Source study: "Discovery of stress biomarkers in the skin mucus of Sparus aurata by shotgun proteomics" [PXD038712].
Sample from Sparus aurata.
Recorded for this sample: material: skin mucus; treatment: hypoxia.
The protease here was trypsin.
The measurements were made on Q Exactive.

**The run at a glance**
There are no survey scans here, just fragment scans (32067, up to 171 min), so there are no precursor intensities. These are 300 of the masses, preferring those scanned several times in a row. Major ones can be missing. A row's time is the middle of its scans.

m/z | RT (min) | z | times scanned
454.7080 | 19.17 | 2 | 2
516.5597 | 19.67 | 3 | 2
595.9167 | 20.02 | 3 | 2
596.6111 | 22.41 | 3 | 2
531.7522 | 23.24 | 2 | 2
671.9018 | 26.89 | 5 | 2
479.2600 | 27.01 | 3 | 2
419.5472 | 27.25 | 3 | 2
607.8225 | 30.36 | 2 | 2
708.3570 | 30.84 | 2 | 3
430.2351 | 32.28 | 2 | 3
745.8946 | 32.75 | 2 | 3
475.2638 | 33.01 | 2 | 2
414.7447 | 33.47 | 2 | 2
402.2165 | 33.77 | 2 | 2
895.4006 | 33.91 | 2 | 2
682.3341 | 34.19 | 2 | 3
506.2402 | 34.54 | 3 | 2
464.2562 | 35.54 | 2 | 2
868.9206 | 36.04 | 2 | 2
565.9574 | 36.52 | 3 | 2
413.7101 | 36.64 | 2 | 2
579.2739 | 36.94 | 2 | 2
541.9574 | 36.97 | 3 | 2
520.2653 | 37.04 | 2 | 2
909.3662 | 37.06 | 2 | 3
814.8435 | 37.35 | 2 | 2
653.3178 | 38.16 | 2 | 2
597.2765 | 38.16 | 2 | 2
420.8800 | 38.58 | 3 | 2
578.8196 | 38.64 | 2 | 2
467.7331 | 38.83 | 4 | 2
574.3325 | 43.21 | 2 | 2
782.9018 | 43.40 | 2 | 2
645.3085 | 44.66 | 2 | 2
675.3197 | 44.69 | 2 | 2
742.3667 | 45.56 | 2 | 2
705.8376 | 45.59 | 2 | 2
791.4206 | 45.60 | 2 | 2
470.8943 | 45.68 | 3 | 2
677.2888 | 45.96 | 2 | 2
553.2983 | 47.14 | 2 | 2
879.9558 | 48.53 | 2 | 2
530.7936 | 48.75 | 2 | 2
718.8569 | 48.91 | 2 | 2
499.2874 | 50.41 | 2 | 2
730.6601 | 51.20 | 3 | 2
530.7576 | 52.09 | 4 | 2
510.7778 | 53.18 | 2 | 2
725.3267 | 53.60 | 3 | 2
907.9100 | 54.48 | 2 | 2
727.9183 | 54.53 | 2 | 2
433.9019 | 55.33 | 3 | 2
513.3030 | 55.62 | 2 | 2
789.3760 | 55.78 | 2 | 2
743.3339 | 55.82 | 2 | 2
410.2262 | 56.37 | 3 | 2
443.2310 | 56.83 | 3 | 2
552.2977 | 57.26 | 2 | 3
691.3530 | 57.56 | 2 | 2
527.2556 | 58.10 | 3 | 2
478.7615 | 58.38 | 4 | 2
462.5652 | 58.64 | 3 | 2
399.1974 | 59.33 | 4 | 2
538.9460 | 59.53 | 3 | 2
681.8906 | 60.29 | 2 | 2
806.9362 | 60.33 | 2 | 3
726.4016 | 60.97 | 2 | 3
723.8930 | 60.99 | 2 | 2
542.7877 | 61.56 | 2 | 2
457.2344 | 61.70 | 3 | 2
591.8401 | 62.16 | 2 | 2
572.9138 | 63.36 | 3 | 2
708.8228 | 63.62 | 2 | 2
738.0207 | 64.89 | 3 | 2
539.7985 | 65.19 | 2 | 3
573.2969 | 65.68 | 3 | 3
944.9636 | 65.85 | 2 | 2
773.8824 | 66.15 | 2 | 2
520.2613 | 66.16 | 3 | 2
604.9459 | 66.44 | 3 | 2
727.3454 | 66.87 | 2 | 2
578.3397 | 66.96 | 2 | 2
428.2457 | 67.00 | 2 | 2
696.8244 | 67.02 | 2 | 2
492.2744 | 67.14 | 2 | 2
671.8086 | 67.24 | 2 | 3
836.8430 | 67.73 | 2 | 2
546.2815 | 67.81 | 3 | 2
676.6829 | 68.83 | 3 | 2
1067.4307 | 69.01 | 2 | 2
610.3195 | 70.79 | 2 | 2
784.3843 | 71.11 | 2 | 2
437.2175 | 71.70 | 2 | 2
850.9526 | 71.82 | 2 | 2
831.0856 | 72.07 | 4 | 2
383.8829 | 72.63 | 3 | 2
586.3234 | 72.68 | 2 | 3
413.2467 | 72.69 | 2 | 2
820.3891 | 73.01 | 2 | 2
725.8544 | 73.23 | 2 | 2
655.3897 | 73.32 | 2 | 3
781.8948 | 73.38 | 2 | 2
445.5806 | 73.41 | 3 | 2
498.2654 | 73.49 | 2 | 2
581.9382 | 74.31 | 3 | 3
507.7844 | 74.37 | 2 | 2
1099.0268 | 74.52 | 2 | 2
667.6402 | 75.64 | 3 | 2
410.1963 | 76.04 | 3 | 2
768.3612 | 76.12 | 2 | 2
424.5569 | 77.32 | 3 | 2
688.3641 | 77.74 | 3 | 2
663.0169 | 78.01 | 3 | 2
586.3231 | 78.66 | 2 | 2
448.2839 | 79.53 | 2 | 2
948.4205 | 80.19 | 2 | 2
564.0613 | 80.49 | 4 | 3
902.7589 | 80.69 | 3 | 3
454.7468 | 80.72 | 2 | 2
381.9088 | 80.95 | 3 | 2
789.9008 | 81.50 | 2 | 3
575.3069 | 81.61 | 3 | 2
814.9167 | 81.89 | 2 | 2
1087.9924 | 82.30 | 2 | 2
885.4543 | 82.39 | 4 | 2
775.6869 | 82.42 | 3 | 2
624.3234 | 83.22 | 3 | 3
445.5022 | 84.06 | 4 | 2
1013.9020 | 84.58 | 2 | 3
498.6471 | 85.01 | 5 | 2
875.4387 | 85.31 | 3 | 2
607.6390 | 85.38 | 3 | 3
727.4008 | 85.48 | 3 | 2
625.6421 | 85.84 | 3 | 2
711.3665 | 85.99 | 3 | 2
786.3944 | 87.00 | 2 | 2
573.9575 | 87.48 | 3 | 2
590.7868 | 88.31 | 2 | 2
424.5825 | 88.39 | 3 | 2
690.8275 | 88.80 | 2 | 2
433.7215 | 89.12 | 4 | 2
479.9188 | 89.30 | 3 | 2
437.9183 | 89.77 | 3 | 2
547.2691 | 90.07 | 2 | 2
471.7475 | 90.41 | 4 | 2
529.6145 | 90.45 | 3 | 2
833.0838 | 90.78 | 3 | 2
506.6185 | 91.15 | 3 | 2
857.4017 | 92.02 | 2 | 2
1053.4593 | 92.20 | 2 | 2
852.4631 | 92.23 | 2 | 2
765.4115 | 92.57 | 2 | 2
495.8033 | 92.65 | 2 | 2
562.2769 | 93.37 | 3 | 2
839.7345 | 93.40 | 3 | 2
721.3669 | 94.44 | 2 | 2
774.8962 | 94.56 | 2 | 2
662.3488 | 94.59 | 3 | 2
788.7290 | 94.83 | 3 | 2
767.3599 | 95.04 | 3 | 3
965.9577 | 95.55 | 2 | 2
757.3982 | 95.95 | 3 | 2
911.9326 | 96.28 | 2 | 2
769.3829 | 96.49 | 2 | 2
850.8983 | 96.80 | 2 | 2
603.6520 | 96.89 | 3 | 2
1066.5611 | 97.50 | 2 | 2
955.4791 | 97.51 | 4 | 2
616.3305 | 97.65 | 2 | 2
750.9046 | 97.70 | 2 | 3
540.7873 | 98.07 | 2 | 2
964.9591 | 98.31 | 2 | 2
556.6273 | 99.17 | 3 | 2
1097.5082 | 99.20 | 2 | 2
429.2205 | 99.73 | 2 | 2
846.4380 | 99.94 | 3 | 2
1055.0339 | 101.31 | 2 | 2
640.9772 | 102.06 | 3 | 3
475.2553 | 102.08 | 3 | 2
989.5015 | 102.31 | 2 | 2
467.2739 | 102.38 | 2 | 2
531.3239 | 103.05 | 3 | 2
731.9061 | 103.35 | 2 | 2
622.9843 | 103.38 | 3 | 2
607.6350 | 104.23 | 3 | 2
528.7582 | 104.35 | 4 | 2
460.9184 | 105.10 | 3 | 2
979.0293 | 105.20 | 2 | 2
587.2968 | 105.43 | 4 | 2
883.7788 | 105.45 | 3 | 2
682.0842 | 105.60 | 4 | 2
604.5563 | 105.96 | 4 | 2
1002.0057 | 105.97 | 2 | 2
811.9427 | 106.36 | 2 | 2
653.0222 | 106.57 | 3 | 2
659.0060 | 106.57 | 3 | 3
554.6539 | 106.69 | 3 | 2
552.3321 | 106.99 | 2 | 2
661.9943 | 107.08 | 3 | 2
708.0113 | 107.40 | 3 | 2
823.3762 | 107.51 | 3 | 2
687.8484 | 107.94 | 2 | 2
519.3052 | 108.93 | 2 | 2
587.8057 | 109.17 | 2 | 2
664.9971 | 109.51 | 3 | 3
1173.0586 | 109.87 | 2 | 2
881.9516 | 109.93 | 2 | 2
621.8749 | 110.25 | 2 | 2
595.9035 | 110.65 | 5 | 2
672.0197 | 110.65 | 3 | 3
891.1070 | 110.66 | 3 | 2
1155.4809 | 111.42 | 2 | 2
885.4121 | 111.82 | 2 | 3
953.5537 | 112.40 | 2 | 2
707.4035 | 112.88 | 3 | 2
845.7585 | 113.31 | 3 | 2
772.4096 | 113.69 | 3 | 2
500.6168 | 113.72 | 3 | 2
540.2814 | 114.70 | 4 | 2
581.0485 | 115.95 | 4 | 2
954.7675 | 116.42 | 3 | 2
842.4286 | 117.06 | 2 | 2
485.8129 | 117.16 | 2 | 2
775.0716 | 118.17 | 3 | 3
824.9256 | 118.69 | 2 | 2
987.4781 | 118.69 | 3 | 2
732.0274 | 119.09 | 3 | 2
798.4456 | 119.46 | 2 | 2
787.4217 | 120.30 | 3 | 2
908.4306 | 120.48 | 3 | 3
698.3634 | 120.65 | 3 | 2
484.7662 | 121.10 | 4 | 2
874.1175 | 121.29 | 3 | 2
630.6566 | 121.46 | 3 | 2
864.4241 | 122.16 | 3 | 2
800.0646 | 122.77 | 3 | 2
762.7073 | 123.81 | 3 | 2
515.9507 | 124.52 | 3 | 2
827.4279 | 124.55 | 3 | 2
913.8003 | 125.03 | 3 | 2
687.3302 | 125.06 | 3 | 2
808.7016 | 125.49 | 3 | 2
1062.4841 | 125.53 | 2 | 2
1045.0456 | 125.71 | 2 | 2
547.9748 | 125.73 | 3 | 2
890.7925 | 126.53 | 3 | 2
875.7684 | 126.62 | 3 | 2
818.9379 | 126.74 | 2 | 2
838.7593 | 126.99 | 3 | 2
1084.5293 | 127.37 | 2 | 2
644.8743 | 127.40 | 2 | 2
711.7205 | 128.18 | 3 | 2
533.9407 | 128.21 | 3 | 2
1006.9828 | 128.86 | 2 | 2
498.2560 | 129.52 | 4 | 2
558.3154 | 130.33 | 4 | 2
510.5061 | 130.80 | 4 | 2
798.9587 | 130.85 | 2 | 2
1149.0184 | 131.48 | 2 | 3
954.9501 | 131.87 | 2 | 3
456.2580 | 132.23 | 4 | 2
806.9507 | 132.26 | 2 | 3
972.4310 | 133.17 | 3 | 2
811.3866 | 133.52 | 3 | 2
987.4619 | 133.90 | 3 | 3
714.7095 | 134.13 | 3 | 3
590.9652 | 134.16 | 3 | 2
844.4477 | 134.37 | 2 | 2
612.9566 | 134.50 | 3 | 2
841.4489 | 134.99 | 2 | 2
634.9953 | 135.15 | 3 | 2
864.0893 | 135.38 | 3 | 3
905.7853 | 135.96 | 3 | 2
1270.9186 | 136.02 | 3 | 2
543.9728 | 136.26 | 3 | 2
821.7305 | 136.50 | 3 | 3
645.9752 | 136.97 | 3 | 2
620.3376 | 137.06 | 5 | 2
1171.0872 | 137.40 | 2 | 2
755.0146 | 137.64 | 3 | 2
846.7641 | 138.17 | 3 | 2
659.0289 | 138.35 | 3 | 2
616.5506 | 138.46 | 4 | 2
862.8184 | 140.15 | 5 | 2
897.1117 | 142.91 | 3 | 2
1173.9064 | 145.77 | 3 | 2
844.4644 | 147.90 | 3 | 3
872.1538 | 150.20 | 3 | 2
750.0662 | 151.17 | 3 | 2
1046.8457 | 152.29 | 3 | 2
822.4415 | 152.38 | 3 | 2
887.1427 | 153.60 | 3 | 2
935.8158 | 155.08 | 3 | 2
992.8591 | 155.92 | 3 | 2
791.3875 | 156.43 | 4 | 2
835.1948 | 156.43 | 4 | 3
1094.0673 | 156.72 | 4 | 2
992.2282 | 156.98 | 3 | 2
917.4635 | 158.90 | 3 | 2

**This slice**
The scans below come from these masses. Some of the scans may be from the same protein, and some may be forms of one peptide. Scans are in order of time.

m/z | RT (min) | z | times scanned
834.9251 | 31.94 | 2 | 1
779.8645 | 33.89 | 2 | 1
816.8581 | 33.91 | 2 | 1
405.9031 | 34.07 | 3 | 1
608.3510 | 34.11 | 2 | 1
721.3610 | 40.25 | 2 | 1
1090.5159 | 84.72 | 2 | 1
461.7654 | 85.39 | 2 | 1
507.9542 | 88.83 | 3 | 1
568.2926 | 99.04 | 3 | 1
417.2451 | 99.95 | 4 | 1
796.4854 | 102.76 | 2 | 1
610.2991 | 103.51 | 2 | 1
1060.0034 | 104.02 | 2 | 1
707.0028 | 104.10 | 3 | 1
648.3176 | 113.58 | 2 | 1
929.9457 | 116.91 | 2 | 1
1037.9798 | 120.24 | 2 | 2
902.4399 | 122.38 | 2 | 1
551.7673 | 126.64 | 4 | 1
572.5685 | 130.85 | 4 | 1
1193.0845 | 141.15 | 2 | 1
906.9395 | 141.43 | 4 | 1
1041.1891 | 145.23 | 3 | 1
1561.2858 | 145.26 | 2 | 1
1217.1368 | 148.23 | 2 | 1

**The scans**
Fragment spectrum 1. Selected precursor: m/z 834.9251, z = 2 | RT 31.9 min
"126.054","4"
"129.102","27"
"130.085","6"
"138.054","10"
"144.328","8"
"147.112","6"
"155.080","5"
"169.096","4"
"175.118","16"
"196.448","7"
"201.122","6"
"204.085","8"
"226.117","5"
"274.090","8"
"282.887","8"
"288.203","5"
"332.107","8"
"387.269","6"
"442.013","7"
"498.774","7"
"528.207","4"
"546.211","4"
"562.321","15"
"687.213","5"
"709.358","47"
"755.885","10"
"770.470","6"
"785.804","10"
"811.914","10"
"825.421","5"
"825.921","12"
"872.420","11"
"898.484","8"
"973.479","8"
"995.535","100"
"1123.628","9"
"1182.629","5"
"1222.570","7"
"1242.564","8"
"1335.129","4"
Ion assignments:
* 175.118 = y1
* 288.203 = y2
* 387.269 = y3
* 898.484 = y8
* 995.535 = y9
* 1123.628 = y10
* 562.321 = y10++
* 755.885 = y14++
* 546.211 = b6
* 528.207 = b6-H2O
* 825.921 = parent-H2O++
* 155.080 = internal PG
Possible sequences: {"ASGTNDKPGGPHYVLR": "strong, 90%"}

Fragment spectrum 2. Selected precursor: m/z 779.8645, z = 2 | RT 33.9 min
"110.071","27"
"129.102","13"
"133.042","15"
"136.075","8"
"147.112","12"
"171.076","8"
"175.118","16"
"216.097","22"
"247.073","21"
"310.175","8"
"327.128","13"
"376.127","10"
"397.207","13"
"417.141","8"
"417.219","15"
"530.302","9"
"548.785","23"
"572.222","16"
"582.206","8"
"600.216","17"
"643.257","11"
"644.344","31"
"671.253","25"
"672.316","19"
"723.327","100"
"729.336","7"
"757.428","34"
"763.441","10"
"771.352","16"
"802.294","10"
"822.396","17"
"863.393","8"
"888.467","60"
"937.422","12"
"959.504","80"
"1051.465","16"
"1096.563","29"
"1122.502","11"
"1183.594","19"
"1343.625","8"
Ion assignments:
* 175.118 = y1
* 417.219 = y3
* 530.302 = y4
* 644.344 = y5
* 757.428 = y6
* 888.467 = y7
* 959.504 = y8
* 1096.563 = y9
* 548.785 = y9++
* 1183.594 = y10
* 1343.625 = y11
* 672.316 = y11++
* 729.336 = y12++
* 216.097 = b2
* 376.127 = b3
* 600.216 = b5
* 671.253 = b6
* 802.294 = b7
* 582.206 = b5-H2O
* 327.128 = b6-H2O++
* 572.222 = a5
* 643.257 = a6
* 771.352 = parent-NH3++
* 110.071 = immonium H
* 133.042 = immonium C(cam)
Possible sequences: {"TNC[Carbamidomethyl]SHAMLNINQR": "very strong, 99%"}
Likely interfering peptide: MDSTANDVPNDSYK [z=2] - y1 147.112, b2 247.073, y2 310.175, y3 397.207, y6 723.327, y7 822.396, y8 937.422, y9 1051.465, y10 1122.502

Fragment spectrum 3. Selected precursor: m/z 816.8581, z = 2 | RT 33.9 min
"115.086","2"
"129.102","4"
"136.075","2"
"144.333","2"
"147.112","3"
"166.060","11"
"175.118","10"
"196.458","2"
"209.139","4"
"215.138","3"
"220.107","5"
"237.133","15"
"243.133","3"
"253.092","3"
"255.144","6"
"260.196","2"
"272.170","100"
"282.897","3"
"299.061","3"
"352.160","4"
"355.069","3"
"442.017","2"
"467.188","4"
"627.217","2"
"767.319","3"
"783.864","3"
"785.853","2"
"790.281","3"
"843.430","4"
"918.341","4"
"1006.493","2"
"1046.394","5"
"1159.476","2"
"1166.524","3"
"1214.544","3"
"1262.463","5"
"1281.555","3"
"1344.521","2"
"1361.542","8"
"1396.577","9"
Ion assignments:
* 175.118 = y1
* 272.170 = y2
* 843.430 = y8
* 1006.493 = y9
* 1166.524 = y10
* 1281.555 = y11
* 1396.577 = y12
* 767.319 = y13++
* 237.133 = b2
* 352.160 = b3
* 467.188 = b4
* 627.217 = b5
* 790.281 = b6
* 918.341 = b8
* 1046.394 = b9
* 1159.476 = b10
* 1361.542 = b12
* 255.144 = y2-NH3
* 1344.521 = b12-NH3
* 209.139 = a2
* 253.092 = internal HD
* 136.075 = immonium Y
Possible sequences: {"VHDDC[Carbamidomethyl]YGAQISDPR": "very strong, 99%"}

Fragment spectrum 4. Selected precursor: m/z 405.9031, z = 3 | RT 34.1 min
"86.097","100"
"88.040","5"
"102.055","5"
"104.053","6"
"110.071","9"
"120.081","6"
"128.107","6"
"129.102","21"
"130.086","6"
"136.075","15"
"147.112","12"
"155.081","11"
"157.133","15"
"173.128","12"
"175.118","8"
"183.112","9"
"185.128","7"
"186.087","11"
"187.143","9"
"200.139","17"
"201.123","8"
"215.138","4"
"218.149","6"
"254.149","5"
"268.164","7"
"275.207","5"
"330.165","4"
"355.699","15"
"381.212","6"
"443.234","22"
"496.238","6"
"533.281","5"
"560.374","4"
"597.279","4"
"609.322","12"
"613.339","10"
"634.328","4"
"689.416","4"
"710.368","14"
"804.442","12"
Ion assignments:
* 147.112 = y1
* 275.207 = y2
* 560.374 = y5
* 689.416 = y6
* 804.442 = y7
* 185.128 = b2
* 129.102 = y1-H2O
* 130.086 = y1-NH3
* 157.133 = a2
* 86.097 = immonium L/I
* 88.040 = immonium D
* 102.055 = immonium E
Possible sequences: {"LANIDEATLKK": "very strong, 99%"}

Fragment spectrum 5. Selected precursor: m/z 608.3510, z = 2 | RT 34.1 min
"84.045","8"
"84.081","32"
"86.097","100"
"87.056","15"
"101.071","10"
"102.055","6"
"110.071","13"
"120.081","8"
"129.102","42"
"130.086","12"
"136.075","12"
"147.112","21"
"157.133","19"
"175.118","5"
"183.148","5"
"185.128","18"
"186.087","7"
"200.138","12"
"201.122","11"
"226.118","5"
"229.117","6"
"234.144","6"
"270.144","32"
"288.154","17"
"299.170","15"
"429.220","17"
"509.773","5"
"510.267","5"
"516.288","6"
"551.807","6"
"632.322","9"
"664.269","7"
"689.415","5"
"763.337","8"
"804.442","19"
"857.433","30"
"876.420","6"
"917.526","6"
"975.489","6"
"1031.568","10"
The same neutral mass as scan 4, at another charge and at about the same time. The peaks in common include scan 4's b2, y1, y6 and y7.
Ion assignments:
* 147.112 = y1
* 689.415 = y6
* 804.442 = y7
* 917.526 = y8
* 1031.568 = y9
* 516.288 = y9++
* 551.807 = y10++
* 185.128 = b2
* 299.170 = b3
* 129.102 = y1-H2O
* 130.086 = y1-NH3
* 157.133 = a2
* 186.087 = internal AN
* 201.122 = internal ID-CO
* 229.117 = internal ID
* 84.045 = immonium E-H2O
* 84.081 = immonium K-NH3
* 86.097 = immonium L/I
* 87.056 = immonium N
* 102.055 = immonium E
Possible sequences: {"LANIDEATLKK": "very strong, 99%"}
Likely interfering peptide: KLVIVGDGAC[Carbamidomethyl]GK [z=2] - y7 664.269, y8 763.337, y9 876.420, y10 975.489

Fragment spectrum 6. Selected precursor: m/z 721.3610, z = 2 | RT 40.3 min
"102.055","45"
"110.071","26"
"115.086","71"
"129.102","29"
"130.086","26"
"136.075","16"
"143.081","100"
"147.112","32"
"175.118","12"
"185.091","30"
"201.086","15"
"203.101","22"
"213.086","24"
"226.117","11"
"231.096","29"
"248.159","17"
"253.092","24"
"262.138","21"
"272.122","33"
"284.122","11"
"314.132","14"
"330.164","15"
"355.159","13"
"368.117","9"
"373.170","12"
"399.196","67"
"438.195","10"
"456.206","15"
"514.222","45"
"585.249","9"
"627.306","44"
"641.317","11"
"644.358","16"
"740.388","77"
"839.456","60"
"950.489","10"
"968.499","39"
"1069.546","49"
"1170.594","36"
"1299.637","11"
Ion assignments:
* 147.112 = y1
* 262.138 = y2
* 399.196 = y3
* 514.222 = y4
* 627.306 = y5
* 740.388 = y6
* 839.456 = y7
* 968.499 = y8
* 1069.546 = y9
* 1170.594 = y10
* 1299.637 = y11
* 143.081 = b2
* 272.122 = b3
* 373.170 = b4
* 129.102 = y1-H2O
* 130.086 = y1-NH3
* 950.489 = y8-H2O
* 641.317 = y11-H2O++
* 355.159 = b4-H2O
* 456.206 = b5-H2O
* 585.249 = b6-H2O
* 115.086 = a2
* 185.091 = internal TT-H2O
* 201.086 = internal AE
* 203.101 = internal TT
* 213.086 = internal ET-H2O
* 231.096 = internal ET
* 253.092 = internal DH
* 330.164 = internal TEV
* 368.117 = internal DHD
* 102.055 = immonium E
* 110.071 = immonium H
Possible sequences: {"AAETTEVLLDHDK": "very strong, 99%"}

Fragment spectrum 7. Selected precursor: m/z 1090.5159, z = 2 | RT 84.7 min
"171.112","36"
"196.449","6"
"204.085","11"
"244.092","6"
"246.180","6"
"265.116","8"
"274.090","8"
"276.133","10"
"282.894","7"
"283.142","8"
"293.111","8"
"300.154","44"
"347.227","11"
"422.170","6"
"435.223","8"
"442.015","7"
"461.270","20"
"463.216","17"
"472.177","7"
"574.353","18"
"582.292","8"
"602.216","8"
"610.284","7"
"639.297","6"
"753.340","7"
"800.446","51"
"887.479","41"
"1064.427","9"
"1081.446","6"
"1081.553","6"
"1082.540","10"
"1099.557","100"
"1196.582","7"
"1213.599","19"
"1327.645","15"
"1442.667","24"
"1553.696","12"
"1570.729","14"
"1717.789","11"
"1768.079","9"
Ion assignments:
* 246.180 = y2
* 347.227 = y3
* 461.270 = y4
* 574.353 = y5
* 800.446 = y7
* 887.479 = y8
* 1099.557 = y10
* 1213.599 = y11
* 1327.645 = y12
* 1442.667 = y13
* 1570.729 = y14
* 1717.789 = y15
* 171.112 = b2
* 300.154 = b3
* 463.216 = b4
* 610.284 = b5
* 1081.446 = b9
* 1081.553 = y10-H2O
* 1082.540 = y10-NH3
* 1196.582 = y11-NH3
* 1553.696 = y14-NH3
* 1064.427 = b9-NH3
* 435.223 = a4
* 582.292 = a5
* 244.092 = internal QD
* 265.116 = internal EY-CO
* 276.133 = internal FQ
* 293.111 = internal EY
* 472.177 = internal QDNN
* 639.297 = internal PDSPEL
Possible sequences: {"AVEYFQDNNPDSPELNTVK": "very strong, 99%"}

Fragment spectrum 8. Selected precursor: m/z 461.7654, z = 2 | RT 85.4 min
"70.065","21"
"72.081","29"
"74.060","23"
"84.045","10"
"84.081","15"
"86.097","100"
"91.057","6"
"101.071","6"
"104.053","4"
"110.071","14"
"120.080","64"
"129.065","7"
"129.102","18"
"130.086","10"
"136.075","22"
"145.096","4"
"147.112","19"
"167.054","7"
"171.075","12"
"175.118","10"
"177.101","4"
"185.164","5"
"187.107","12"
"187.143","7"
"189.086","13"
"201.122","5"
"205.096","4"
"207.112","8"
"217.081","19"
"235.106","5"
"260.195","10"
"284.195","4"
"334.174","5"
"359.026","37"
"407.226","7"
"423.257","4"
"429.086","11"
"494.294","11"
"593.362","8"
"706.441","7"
Ion assignments:
* 147.112 = y1
* 260.195 = y2
* 423.257 = y3
* 494.294 = y4
* 593.362 = y5
* 706.441 = y6
* 217.081 = b2
* 129.102 = y1-H2O
* 130.086 = y1-NH3
* 74.060 = a1
* 189.086 = a2
* 207.112 = internal AY-CO
* 235.106 = internal AY
* 284.195 = internal LVA
* 334.174 = internal VAY
* 72.081 = immonium V
* 84.081 = immonium K-NH3
* 86.097 = immonium L/I
* 136.075 = immonium Y
Possible sequences: {"TDLVAYLK": "very strong, 99%"}

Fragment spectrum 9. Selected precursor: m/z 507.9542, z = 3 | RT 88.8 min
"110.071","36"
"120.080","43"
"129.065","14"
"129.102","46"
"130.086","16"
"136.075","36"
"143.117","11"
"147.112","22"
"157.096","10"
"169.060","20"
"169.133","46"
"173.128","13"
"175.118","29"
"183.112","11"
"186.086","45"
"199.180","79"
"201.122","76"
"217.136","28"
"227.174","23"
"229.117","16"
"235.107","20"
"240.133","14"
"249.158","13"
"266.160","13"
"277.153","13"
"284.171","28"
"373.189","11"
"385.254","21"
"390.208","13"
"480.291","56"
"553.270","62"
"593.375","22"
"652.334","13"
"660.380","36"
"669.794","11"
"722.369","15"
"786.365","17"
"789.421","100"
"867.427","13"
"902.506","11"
Ion assignments:
* 147.112 = y1
* 284.171 = y2
* 480.291 = y4
* 593.375 = y5
* 373.189 = b3
* 129.102 = y1-H2O
* 130.086 = y1-NH3
* 266.160 = y2-H2O
* 217.136 = a2
* 110.071 = immonium H
Possible sequences: {"LMQLENSIIPVHK": "strong, 90%"}
Likely interfering peptide: LIEFQPLR [z=2] - y1 175.118, b2 227.174, y3 385.254, y5 660.380, y6 789.421, y7 902.506

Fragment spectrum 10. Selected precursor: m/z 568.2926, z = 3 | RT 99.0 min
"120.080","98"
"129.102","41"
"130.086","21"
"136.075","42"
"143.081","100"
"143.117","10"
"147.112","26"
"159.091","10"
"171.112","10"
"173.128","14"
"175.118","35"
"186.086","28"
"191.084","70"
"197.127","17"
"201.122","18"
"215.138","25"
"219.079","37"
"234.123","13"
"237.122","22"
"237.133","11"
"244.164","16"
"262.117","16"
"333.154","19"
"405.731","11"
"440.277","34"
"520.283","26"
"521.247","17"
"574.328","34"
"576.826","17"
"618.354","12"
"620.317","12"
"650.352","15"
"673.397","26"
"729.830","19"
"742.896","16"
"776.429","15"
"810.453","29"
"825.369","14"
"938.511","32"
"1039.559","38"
Ion assignments:
* 175.118 = y1
* 574.328 = y5
* 673.397 = y6
* 810.453 = y7
* 405.731 = y7++
* 938.511 = y9
* 1039.559 = y10
* 520.283 = y10++
* 576.826 = y11++
* 650.352 = y12++
* 742.896 = y14++
* 219.079 = b2
* 191.084 = a2
* 173.128 = internal VT-CO
* 186.086 = internal AN
* 197.127 = internal LT-H2O
* 201.122 = internal VT
* 215.138 = internal LT
* 234.123 = internal NF-CO
* 237.133 = internal HV
* 262.117 = internal NF
* 333.154 = internal ANF
* 120.080 = immonium F
Possible sequences: {"SMANFLTGAHVTINAR": "very strong, 99%"}

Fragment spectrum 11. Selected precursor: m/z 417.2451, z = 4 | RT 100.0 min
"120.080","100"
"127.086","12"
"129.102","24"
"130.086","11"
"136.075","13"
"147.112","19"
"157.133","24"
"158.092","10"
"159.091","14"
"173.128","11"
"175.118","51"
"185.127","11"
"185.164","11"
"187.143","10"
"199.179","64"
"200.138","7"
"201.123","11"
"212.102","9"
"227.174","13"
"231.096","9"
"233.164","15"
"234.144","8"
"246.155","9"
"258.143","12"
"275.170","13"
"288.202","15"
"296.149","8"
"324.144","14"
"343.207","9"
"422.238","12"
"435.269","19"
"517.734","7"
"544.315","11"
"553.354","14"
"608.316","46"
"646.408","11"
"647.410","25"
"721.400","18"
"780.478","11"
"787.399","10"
Ion assignments:
* 175.118 = y1
* 553.354 = y4
* 780.478 = y6
* 231.096 = b2
* 158.092 = y1-NH3
* 200.138 = y3-NH3++
* 212.102 = internal GPG
* 120.080 = immonium F
Possible sequences: {"TEIAGPGFINIHLKR": "strong, 90%"}

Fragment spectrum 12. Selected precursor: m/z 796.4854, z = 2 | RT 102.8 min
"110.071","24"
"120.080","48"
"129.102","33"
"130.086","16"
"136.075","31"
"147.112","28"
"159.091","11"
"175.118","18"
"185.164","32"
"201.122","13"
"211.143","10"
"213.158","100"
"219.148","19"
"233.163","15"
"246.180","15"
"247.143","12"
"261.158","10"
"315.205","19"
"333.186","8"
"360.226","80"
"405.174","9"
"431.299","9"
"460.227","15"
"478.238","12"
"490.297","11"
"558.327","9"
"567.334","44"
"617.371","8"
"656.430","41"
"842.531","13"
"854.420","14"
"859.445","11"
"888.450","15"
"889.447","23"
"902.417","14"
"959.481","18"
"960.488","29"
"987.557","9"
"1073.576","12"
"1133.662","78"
Ion assignments:
* 147.112 = y1
* 246.180 = y2
* 656.430 = y6
* 842.531 = y8
* 490.297 = y9++
* 1133.662 = y11
* 567.334 = y11++
* 213.158 = b2
* 360.226 = b3
* 129.102 = y1-H2O
* 130.086 = y1-NH3
* 558.327 = y11-H2O++
* 185.164 = a2
* 201.122 = internal TV
* 211.143 = internal PL
* 219.148 = internal VF-CO
* 247.143 = internal VF
* 478.238 = internal PGHSV
* 110.071 = immonium H
* 120.080 = immonium F
Possible sequences: {"IVFVPGHSVPLTVVK": "very strong, 99%"}

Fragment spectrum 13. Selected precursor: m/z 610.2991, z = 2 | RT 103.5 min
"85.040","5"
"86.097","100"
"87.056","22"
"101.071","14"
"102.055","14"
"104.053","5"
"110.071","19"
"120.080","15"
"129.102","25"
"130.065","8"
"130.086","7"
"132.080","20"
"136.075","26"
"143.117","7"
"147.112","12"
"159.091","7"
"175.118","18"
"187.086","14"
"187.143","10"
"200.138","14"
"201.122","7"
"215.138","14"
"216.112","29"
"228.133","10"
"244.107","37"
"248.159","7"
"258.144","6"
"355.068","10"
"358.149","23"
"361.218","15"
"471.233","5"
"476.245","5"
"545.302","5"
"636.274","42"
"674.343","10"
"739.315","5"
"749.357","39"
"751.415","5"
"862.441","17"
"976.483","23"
Ion assignments:
* 175.118 = y1
* 361.218 = y3
* 476.245 = y4
* 636.274 = y5
* 749.357 = y6
* 862.441 = y7
* 976.483 = y8
* 244.107 = b2
* 358.149 = b3
* 471.233 = b4
* 216.112 = a2
* 200.138 = internal NL-CO
* 228.133 = internal NL
* 86.097 = immonium L/I
* 87.056 = immonium N
* 159.091 = immonium W
Possible sequences: {"GWNLIC[Carbamidomethyl]DVSR": "very strong, 99%"}

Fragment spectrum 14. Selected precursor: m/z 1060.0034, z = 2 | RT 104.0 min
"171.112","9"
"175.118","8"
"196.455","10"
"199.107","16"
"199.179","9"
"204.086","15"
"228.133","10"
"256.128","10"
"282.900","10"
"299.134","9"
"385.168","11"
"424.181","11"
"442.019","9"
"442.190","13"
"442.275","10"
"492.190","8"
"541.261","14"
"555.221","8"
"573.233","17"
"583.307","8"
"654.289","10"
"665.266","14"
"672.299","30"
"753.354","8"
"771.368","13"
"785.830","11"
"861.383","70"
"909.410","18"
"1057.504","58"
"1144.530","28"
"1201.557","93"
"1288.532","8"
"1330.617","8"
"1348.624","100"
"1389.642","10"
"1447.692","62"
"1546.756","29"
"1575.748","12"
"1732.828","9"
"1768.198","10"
Ion assignments:
* 175.118 = y1
* 665.266 = y5
* 861.383 = y7
* 1057.504 = y9
* 1144.530 = y10
* 1201.557 = y11
* 1348.624 = y12
* 1447.692 = y13
* 1546.756 = y14
* 1732.828 = y16
* 573.233 = b6
* 672.299 = b7
* 771.368 = b8
* 1330.617 = y12-H2O
* 555.221 = b6-H2O
* 654.289 = b7-H2O
* 753.354 = b8-H2O
* 171.112 = internal PT-CO
* 199.107 = internal PT
* 256.128 = internal GPT
* 385.168 = internal PTGE
* 583.307 = internal PTGEVV
Possible sequences: {"MGPTGEVVFGSPVPVC[Carbamidomethyl]SENR": "very strong, 99%"}

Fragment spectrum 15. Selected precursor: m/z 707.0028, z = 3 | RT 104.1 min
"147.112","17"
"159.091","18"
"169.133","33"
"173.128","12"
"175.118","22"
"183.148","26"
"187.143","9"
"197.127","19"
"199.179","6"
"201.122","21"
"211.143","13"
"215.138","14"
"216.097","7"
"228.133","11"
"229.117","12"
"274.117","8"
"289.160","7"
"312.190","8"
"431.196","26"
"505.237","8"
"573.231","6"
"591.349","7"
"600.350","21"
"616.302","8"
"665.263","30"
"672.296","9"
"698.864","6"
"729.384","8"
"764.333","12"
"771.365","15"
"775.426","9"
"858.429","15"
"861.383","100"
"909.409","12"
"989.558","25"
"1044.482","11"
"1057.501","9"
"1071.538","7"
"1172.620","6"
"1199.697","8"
The same neutral mass as scan 14, in a different charge state and at about the same time. The peaks in common include that scan's b6, b7, b8, y1, y5, y7 and y9.
Ion assignments:
* 175.118 = y1
* 289.160 = y2
* 505.237 = y4
* 665.263 = y5
* 764.333 = y6
* 861.383 = y7
* 431.196 = y7++
* 1057.501 = y9
* 573.231 = b6
* 672.296 = b7
* 771.365 = b8
* 1044.482 = b11-H2O
* 169.133 = internal PV-CO
* 197.127 = internal PV
* 201.122 = internal EV-CO
* 229.117 = internal EV
Possible sequences: {"MGPTGEVVFGSPVPVC[Carbamidomethyl]SENR": "very strong, 99%"}

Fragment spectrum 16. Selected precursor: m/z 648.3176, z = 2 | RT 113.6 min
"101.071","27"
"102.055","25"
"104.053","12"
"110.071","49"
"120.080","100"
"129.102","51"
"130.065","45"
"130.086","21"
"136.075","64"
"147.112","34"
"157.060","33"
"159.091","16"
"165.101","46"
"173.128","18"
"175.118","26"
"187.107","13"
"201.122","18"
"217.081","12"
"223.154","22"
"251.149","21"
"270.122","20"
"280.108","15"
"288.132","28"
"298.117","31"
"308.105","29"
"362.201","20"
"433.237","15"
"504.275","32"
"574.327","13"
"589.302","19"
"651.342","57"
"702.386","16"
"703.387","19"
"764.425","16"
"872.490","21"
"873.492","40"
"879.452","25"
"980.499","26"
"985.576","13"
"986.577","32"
Ion assignments:
* 147.112 = y1
* 362.201 = y4
* 433.237 = y5
* 504.275 = y6
* 651.342 = y7
* 764.425 = y8
* 879.452 = y9
* 980.499 = y10
* 129.102 = y1-H2O
* 130.086 = y1-NH3
* 201.122 = y2-NH3
* 298.117 = b2-H2O
* 102.055 = a1
* 288.132 = a2
* 217.081 = internal TD
* 120.080 = immonium F
* 159.091 = immonium W
Possible sequences: {"EWTDIFAASGAK": "very strong, 99%"}

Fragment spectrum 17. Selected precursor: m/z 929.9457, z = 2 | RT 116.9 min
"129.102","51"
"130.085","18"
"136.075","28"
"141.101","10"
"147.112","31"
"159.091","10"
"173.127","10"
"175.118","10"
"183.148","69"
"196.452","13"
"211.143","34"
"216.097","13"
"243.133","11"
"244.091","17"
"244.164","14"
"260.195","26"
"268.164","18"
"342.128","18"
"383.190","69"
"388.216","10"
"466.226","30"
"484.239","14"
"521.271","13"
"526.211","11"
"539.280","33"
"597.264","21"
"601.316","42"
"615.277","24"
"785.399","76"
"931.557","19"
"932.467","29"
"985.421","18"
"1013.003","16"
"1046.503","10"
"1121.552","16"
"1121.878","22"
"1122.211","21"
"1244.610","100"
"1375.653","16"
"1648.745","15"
Ion assignments:
* 147.112 = y1
* 260.195 = y2
* 601.316 = y5
* 785.399 = y7
* 932.467 = y8
* 1046.503 = y9
* 1244.610 = y11
* 1375.653 = y12
* 1648.745 = y15
* 211.143 = b2
* 268.164 = b3
* 383.190 = b4
* 484.239 = b5
* 615.277 = b6
* 129.102 = y1-H2O
* 130.085 = y1-NH3
* 466.226 = b5-H2O
* 597.264 = b6-H2O
* 183.148 = a2
* 216.097 = internal TN
* 342.128 = internal PED
* 526.211 = internal PSPED
Possible sequences: {"PLGDTMPTNFPSPEDLK": "very strong, 99%"}

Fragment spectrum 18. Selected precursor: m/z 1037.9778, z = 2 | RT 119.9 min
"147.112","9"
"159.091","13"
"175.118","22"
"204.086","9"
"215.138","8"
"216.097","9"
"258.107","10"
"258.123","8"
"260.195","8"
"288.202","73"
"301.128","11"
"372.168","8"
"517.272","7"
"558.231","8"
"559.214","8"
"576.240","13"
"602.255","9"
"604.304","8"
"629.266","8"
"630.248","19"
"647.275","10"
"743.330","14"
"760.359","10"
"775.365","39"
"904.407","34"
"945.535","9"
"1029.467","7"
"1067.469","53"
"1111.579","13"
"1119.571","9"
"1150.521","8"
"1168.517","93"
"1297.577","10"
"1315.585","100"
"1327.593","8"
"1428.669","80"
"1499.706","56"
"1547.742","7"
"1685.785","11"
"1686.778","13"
Ion assignments:
* 175.118 = y1
* 288.202 = y2
* 517.272 = y4
* 604.304 = y5
* 775.365 = y7
* 904.407 = y8
* 1067.469 = y9
* 1168.517 = y10
* 1315.585 = y11
* 1428.669 = y12
* 1499.706 = y13
* 1685.785 = y14
* 576.240 = b5
* 647.275 = b6
* 760.359 = b7
* 1297.577 = y11-H2O
* 258.107 = b3-H2O
* 558.231 = b5-H2O
* 559.214 = b5-NH3
* 629.266 = b6-H2O
* 630.248 = b6-NH3
* 743.330 = b7-NH3
* 1029.467 = parent-NH3++
* 216.097 = internal TN
* 258.123 = internal WA
* 301.128 = internal NW
* 372.168 = internal NWA
* 159.091 = immonium W
* 1686.778 = y14 13C
Possible sequences: {"SSTNWALFTYEGNSNDIR": "very strong, 99%"}

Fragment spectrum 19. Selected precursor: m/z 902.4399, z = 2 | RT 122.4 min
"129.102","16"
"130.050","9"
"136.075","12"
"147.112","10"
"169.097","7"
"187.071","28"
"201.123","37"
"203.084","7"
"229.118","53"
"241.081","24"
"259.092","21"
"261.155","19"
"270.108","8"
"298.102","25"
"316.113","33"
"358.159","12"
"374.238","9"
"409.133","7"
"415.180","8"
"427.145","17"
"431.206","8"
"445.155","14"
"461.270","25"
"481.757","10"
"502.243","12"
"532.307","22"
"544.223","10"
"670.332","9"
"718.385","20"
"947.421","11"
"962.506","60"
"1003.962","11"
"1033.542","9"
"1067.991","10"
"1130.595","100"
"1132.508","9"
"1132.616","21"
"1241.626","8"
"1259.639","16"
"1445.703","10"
Ion assignments: nothing assigned
Possible sequences: no confident match

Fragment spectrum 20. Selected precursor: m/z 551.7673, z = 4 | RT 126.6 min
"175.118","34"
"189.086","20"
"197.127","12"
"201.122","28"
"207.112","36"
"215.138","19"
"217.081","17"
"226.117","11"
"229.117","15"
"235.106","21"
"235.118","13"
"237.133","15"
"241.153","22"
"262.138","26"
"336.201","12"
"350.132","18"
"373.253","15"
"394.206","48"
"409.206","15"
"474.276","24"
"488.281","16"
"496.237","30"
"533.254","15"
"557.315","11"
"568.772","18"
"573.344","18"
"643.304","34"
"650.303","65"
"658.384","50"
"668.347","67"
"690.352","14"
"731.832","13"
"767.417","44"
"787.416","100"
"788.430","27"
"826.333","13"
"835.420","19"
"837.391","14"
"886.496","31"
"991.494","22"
Ion assignments:
* 262.138 = y2
* 409.206 = y3
* 496.237 = y4
* 643.304 = y5
* 235.106 = b2
* 350.132 = b3
* 650.303 = b11++
* 731.832 = b12++
* 207.112 = a2
Possible sequences: {"YADLSHNRINDYVFSFDK": "strong, 90%"}

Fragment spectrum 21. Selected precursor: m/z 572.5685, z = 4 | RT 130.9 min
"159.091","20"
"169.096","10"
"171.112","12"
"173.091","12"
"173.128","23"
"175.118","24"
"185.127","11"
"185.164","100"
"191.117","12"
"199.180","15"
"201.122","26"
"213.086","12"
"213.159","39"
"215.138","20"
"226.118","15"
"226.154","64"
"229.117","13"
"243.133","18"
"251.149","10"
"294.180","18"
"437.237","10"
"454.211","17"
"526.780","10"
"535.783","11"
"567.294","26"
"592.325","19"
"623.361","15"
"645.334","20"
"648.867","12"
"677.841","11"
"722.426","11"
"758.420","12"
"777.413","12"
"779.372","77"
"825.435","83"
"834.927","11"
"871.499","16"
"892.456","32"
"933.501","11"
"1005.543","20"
Ion assignments:
* 294.180 = y2
* 454.211 = y3
* 567.294 = y4
* 779.372 = y6
* 892.456 = y7
* 1005.543 = y8
* 825.435 = y14++
* 213.159 = b2
* 185.164 = a2
* 169.096 = internal AP
* 201.122 = internal DI-CO
* 213.086 = internal PD
* 215.138 = internal LE-CO
* 226.154 = internal PK
* 229.117 = internal DI
* 243.133 = internal LE
* 251.149 = internal HL
* 437.237 = internal PPIE
* 645.334 = internal PPIEAH
Possible sequences: {"VLEAPKPPIEAHLLPDIC[Carbamidomethyl]FK": "strong, 90%"}

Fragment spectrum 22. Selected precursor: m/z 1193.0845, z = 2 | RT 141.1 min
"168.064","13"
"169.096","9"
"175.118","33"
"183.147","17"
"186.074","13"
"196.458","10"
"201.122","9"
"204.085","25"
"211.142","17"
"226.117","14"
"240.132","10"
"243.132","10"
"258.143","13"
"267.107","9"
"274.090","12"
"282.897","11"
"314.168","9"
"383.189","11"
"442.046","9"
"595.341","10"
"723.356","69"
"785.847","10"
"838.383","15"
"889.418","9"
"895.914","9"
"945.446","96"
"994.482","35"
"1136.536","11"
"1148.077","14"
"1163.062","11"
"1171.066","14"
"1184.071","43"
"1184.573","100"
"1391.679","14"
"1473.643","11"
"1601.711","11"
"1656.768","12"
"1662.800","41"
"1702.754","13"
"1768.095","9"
Ion assignments:
* 175.118 = y1
* 723.356 = y6
* 838.383 = y7
* 994.482 = y8
* 895.914 = y15++
* 945.446 = y16++
* 1136.536 = y20++
* 211.142 = b2
* 595.341 = b6
* 1391.679 = b13
* 1662.800 = b15
* 1473.643 = y12-NH3
* 1601.711 = y13-NH3
* 1702.754 = y14-NH3
* 183.147 = a2
* 1184.071 = parent-H2O++
* 1184.573 = parent-NH3++
* 383.189 = internal PIGD
Possible sequences: {"LPIGDVATQYFADRDLFC[Carbamidomethyl]AGR": "strong, 90%"}

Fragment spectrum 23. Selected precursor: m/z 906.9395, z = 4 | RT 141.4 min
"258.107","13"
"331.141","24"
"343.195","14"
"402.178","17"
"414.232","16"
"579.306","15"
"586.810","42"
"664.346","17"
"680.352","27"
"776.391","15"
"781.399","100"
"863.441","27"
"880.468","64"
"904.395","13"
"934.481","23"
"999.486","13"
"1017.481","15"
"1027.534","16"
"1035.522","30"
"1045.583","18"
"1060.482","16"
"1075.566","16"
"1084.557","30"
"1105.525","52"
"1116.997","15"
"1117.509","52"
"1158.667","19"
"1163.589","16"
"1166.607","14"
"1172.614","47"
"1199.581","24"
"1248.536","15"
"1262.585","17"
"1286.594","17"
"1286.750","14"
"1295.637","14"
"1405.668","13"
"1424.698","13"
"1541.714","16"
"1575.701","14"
Ion assignments:
* 776.391 = y6
* 1117.509 = y9
* 1541.714 = y13
* 1105.525 = y19++
* 1262.585 = y23++
* 331.141 = b3
* 402.178 = b4
* 1286.594 = y11-NH3
* 258.107 = internal DAA
Possible sequences: {"AC[Carbamidomethyl]VAPTTSSLLGDAAPC[Carbamidomethyl]LGQLHTSVPEDVEMLER": "weak, 60%"}

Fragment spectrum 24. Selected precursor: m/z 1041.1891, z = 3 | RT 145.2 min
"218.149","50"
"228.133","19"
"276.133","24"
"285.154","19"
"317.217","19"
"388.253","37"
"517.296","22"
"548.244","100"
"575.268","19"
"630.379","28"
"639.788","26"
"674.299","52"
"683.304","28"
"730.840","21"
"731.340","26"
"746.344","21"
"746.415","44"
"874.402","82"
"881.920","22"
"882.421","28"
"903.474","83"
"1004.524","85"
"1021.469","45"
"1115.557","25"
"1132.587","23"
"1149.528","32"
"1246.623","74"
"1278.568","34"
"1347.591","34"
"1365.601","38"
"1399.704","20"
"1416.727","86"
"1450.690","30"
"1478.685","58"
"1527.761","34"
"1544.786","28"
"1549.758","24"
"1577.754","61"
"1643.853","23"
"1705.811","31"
Ion assignments:
* 218.149 = y2
* 317.217 = y3
* 388.253 = y4
* 517.296 = y5
* 630.379 = y6
* 903.474 = y9
* 1004.524 = y10
* 1132.587 = y11
* 1246.623 = y12
* 1416.727 = y14
* 1544.786 = y15
* 1643.853 = y16
* 548.244 = b4
* 746.344 = b6
* 874.402 = b7
* 1021.469 = b8
* 1149.528 = b9
* 575.268 = b9++
* 1278.568 = b10
* 639.788 = b10++
* 1365.601 = b11
* 683.304 = b11++
* 1478.685 = b12
* 1577.754 = b13
* 1705.811 = b14
* 881.920 = b15++
* 1115.557 = y11-NH3
* 1399.704 = y14-NH3
* 1527.761 = y15-NH3
* 1347.591 = b11-H2O
* 674.299 = b11-H2O++
* 730.840 = b12-H2O++
* 1450.690 = a12
* 1549.758 = a13
* 228.133 = internal VQ
* 276.133 = internal QF
* 285.154 = internal VQG
* 731.340 = b12-H2O++ 13C
* 882.421 = b15++ 13C
Possible sequences: {"ERFDPTQFQESIVQGLNQTGTDLEAVAK": "very strong, 99%"}

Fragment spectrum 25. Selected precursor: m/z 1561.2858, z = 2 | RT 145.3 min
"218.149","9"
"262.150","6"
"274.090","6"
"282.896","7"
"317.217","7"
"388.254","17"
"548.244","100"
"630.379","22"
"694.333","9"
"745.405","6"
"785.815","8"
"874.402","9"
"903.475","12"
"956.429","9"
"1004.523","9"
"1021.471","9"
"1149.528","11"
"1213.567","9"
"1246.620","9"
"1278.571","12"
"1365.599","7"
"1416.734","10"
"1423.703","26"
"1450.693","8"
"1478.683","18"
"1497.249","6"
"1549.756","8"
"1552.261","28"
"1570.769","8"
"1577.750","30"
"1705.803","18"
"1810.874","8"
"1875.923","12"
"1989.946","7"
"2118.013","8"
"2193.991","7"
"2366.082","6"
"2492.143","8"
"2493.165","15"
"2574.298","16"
Same neutral mass as scan 24, in a different charge state and at about the same time. The peaks in common include that scan's y2, y3, y4, y6, y9, y10, y12 and y14.
Ion assignments:
* 218.149 = y2
* 317.217 = y3
* 388.254 = y4
* 630.379 = y6
* 745.405 = y7
* 903.475 = y9
* 1004.523 = y10
* 1246.620 = y12
* 1416.734 = y14
* 2574.298 = y24
* 548.244 = b4
* 874.402 = b7
* 1021.471 = b8
* 1149.528 = b9
* 1278.571 = b10
* 1365.599 = b11
* 1478.683 = b12
* 1577.750 = b13
* 1705.803 = b14
* 1875.923 = b16
* 1989.946 = b17
* 2118.013 = b18
* 2492.143 = b22
* 1450.693 = a12
* 1549.756 = a13
* 1552.261 = parent-H2O++
* 2493.165 = b22 13C
Possible sequences: {"ERFDPTQFQESIVQGLNQTGTDLEAVAK": "strong, 90%"}

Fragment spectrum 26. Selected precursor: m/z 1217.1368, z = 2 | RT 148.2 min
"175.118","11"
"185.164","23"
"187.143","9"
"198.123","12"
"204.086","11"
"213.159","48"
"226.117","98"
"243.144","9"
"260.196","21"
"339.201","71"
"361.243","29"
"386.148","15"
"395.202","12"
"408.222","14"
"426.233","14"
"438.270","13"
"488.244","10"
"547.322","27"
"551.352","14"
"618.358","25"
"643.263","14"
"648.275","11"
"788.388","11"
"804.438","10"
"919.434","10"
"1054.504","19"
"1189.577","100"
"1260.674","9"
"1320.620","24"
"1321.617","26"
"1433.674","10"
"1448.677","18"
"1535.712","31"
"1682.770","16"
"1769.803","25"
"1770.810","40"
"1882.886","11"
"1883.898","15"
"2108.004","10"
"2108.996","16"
Ion assignments:
* 260.196 = y2
* 361.243 = y3
* 547.322 = y4
* 618.358 = y5
* 804.438 = y6
* 1189.577 = y9
* 1320.620 = y10
* 1448.677 = y11
* 1535.712 = y12
* 1682.770 = y13
* 1769.803 = y14
* 1882.886 = y15
* 2108.004 = y17
* 1054.504 = y17++
* 213.159 = b2
* 551.352 = b5
* 185.164 = a2
* 198.123 = internal PQ-CO
* 226.117 = internal PQ
* 339.201 = internal LPQ
* 386.148 = internal PC[Carbamidomethyl]Q
* 426.233 = internal PQLS
* 643.263 = internal PC[Carbamidomethyl]QWA
* 1321.617 = y10 13C
* 1770.810 = y14 13C
* 1883.898 = y15 13C
* 2108.996 = y17 13C
Possible sequences: {"VLLPQLSFSQMPC[Carbamidomethyl]QWAWTLK": "strong, 90%"}

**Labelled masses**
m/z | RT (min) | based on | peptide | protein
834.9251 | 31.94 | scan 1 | ASGTNDKPGGPHYVLR | ALDH4A1
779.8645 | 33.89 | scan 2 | TNC[Carbamidomethyl]SHAMLNINQR | RARS1
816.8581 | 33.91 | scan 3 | VHDDC[Carbamidomethyl]YGAQISDPR | Phospholipase A2 (A0A671U8F7)
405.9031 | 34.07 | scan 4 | LANIDEATLKK | RARS1
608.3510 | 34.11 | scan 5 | LANIDEATLKK | RARS1
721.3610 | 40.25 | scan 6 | AAETTEVLLDHDK | RARS1
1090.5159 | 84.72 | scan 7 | AVEYFQDNNPDSPELNTVK | EXOC7
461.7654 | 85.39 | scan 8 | TDLVAYLK | CYCS
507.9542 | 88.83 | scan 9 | LMQLENSIIPVHK | EXOC7
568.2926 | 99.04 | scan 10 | SMANFLTGAHVTINAR | DBNL
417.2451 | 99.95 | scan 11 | TEIAGPGFINIHLKR | RARS1
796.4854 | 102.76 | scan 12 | IVFVPGHSVPLTVVK | RARS1
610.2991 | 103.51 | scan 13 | GWNLIC[Carbamidomethyl]DVSR | RARS1
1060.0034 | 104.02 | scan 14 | MGPTGEVVFGSPVPVC[Carbamidomethyl]SENR | THOP1
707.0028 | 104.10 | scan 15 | MGPTGEVVFGSPVPVC[Carbamidomethyl]SENR | THOP1
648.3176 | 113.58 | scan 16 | EWTDIFAASGAK | FUCA2
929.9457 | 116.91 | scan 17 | PLGDTMPTNFPSPEDLK | PLCD1
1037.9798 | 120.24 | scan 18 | SSTNWALFTYEGNSNDIR | DBNL
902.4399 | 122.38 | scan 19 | unlabelled | -
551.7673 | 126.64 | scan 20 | YADLSHNRINDYVFSFDK | RARS1
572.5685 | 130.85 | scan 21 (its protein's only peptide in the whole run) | VLEAPKPPIEAHLLPDIC[Carbamidomethyl]FK | PTPN13 (rests on one peptide)
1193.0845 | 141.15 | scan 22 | LPIGDVATQYFADRDLFC[Carbamidomethyl]AGR | CCT7
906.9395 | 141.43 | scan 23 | AC[Carbamidomethyl]VAPTTSSLLGDAAPC[Carbamidomethyl]LGQLHTSVPEDVEMLER (uncertain) | hdac10, if the peptide is right
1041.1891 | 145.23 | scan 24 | ERFDPTQFQESIVQGLNQTGTDLEAVAK | BZW1
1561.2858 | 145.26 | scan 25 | ERFDPTQFQESIVQGLNQTGTDLEAVAK | BZW1
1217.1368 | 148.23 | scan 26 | VLLPQLSFSQMPC[Carbamidomethyl]QWAWTLK | FUCA2

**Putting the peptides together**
- Scans 2, 4, 5, 6, 11, 12, 13 and 20: 7 peptides of Arginine--tRNA ligase, cytoplasmic (RARS1, A0A671U902). These scans cover residues 75-87, 162-176, 315-324, 371-385, 513-530 and 555-578 of its 668 residues.
- Scans 7 and 9: 2 peptides of Exocyst complex component 7 (EXOC7, A0A671XPM6). These scans cover residues 53-65 and 122-140 of its 715 residues.
- Scans 10 and 18: 2 peptides of Drebrin-like b (DBNL, A0A671YCF7). These scans cover residues 24-41 and 103-118 of its 476 residues.
- Scans 16 and 26: 2 peptides of Alpha-L-fucosidase (FUCA2, A0A671WFC5). These scans cover residues 108-119 and 434-453 of its 458 residues.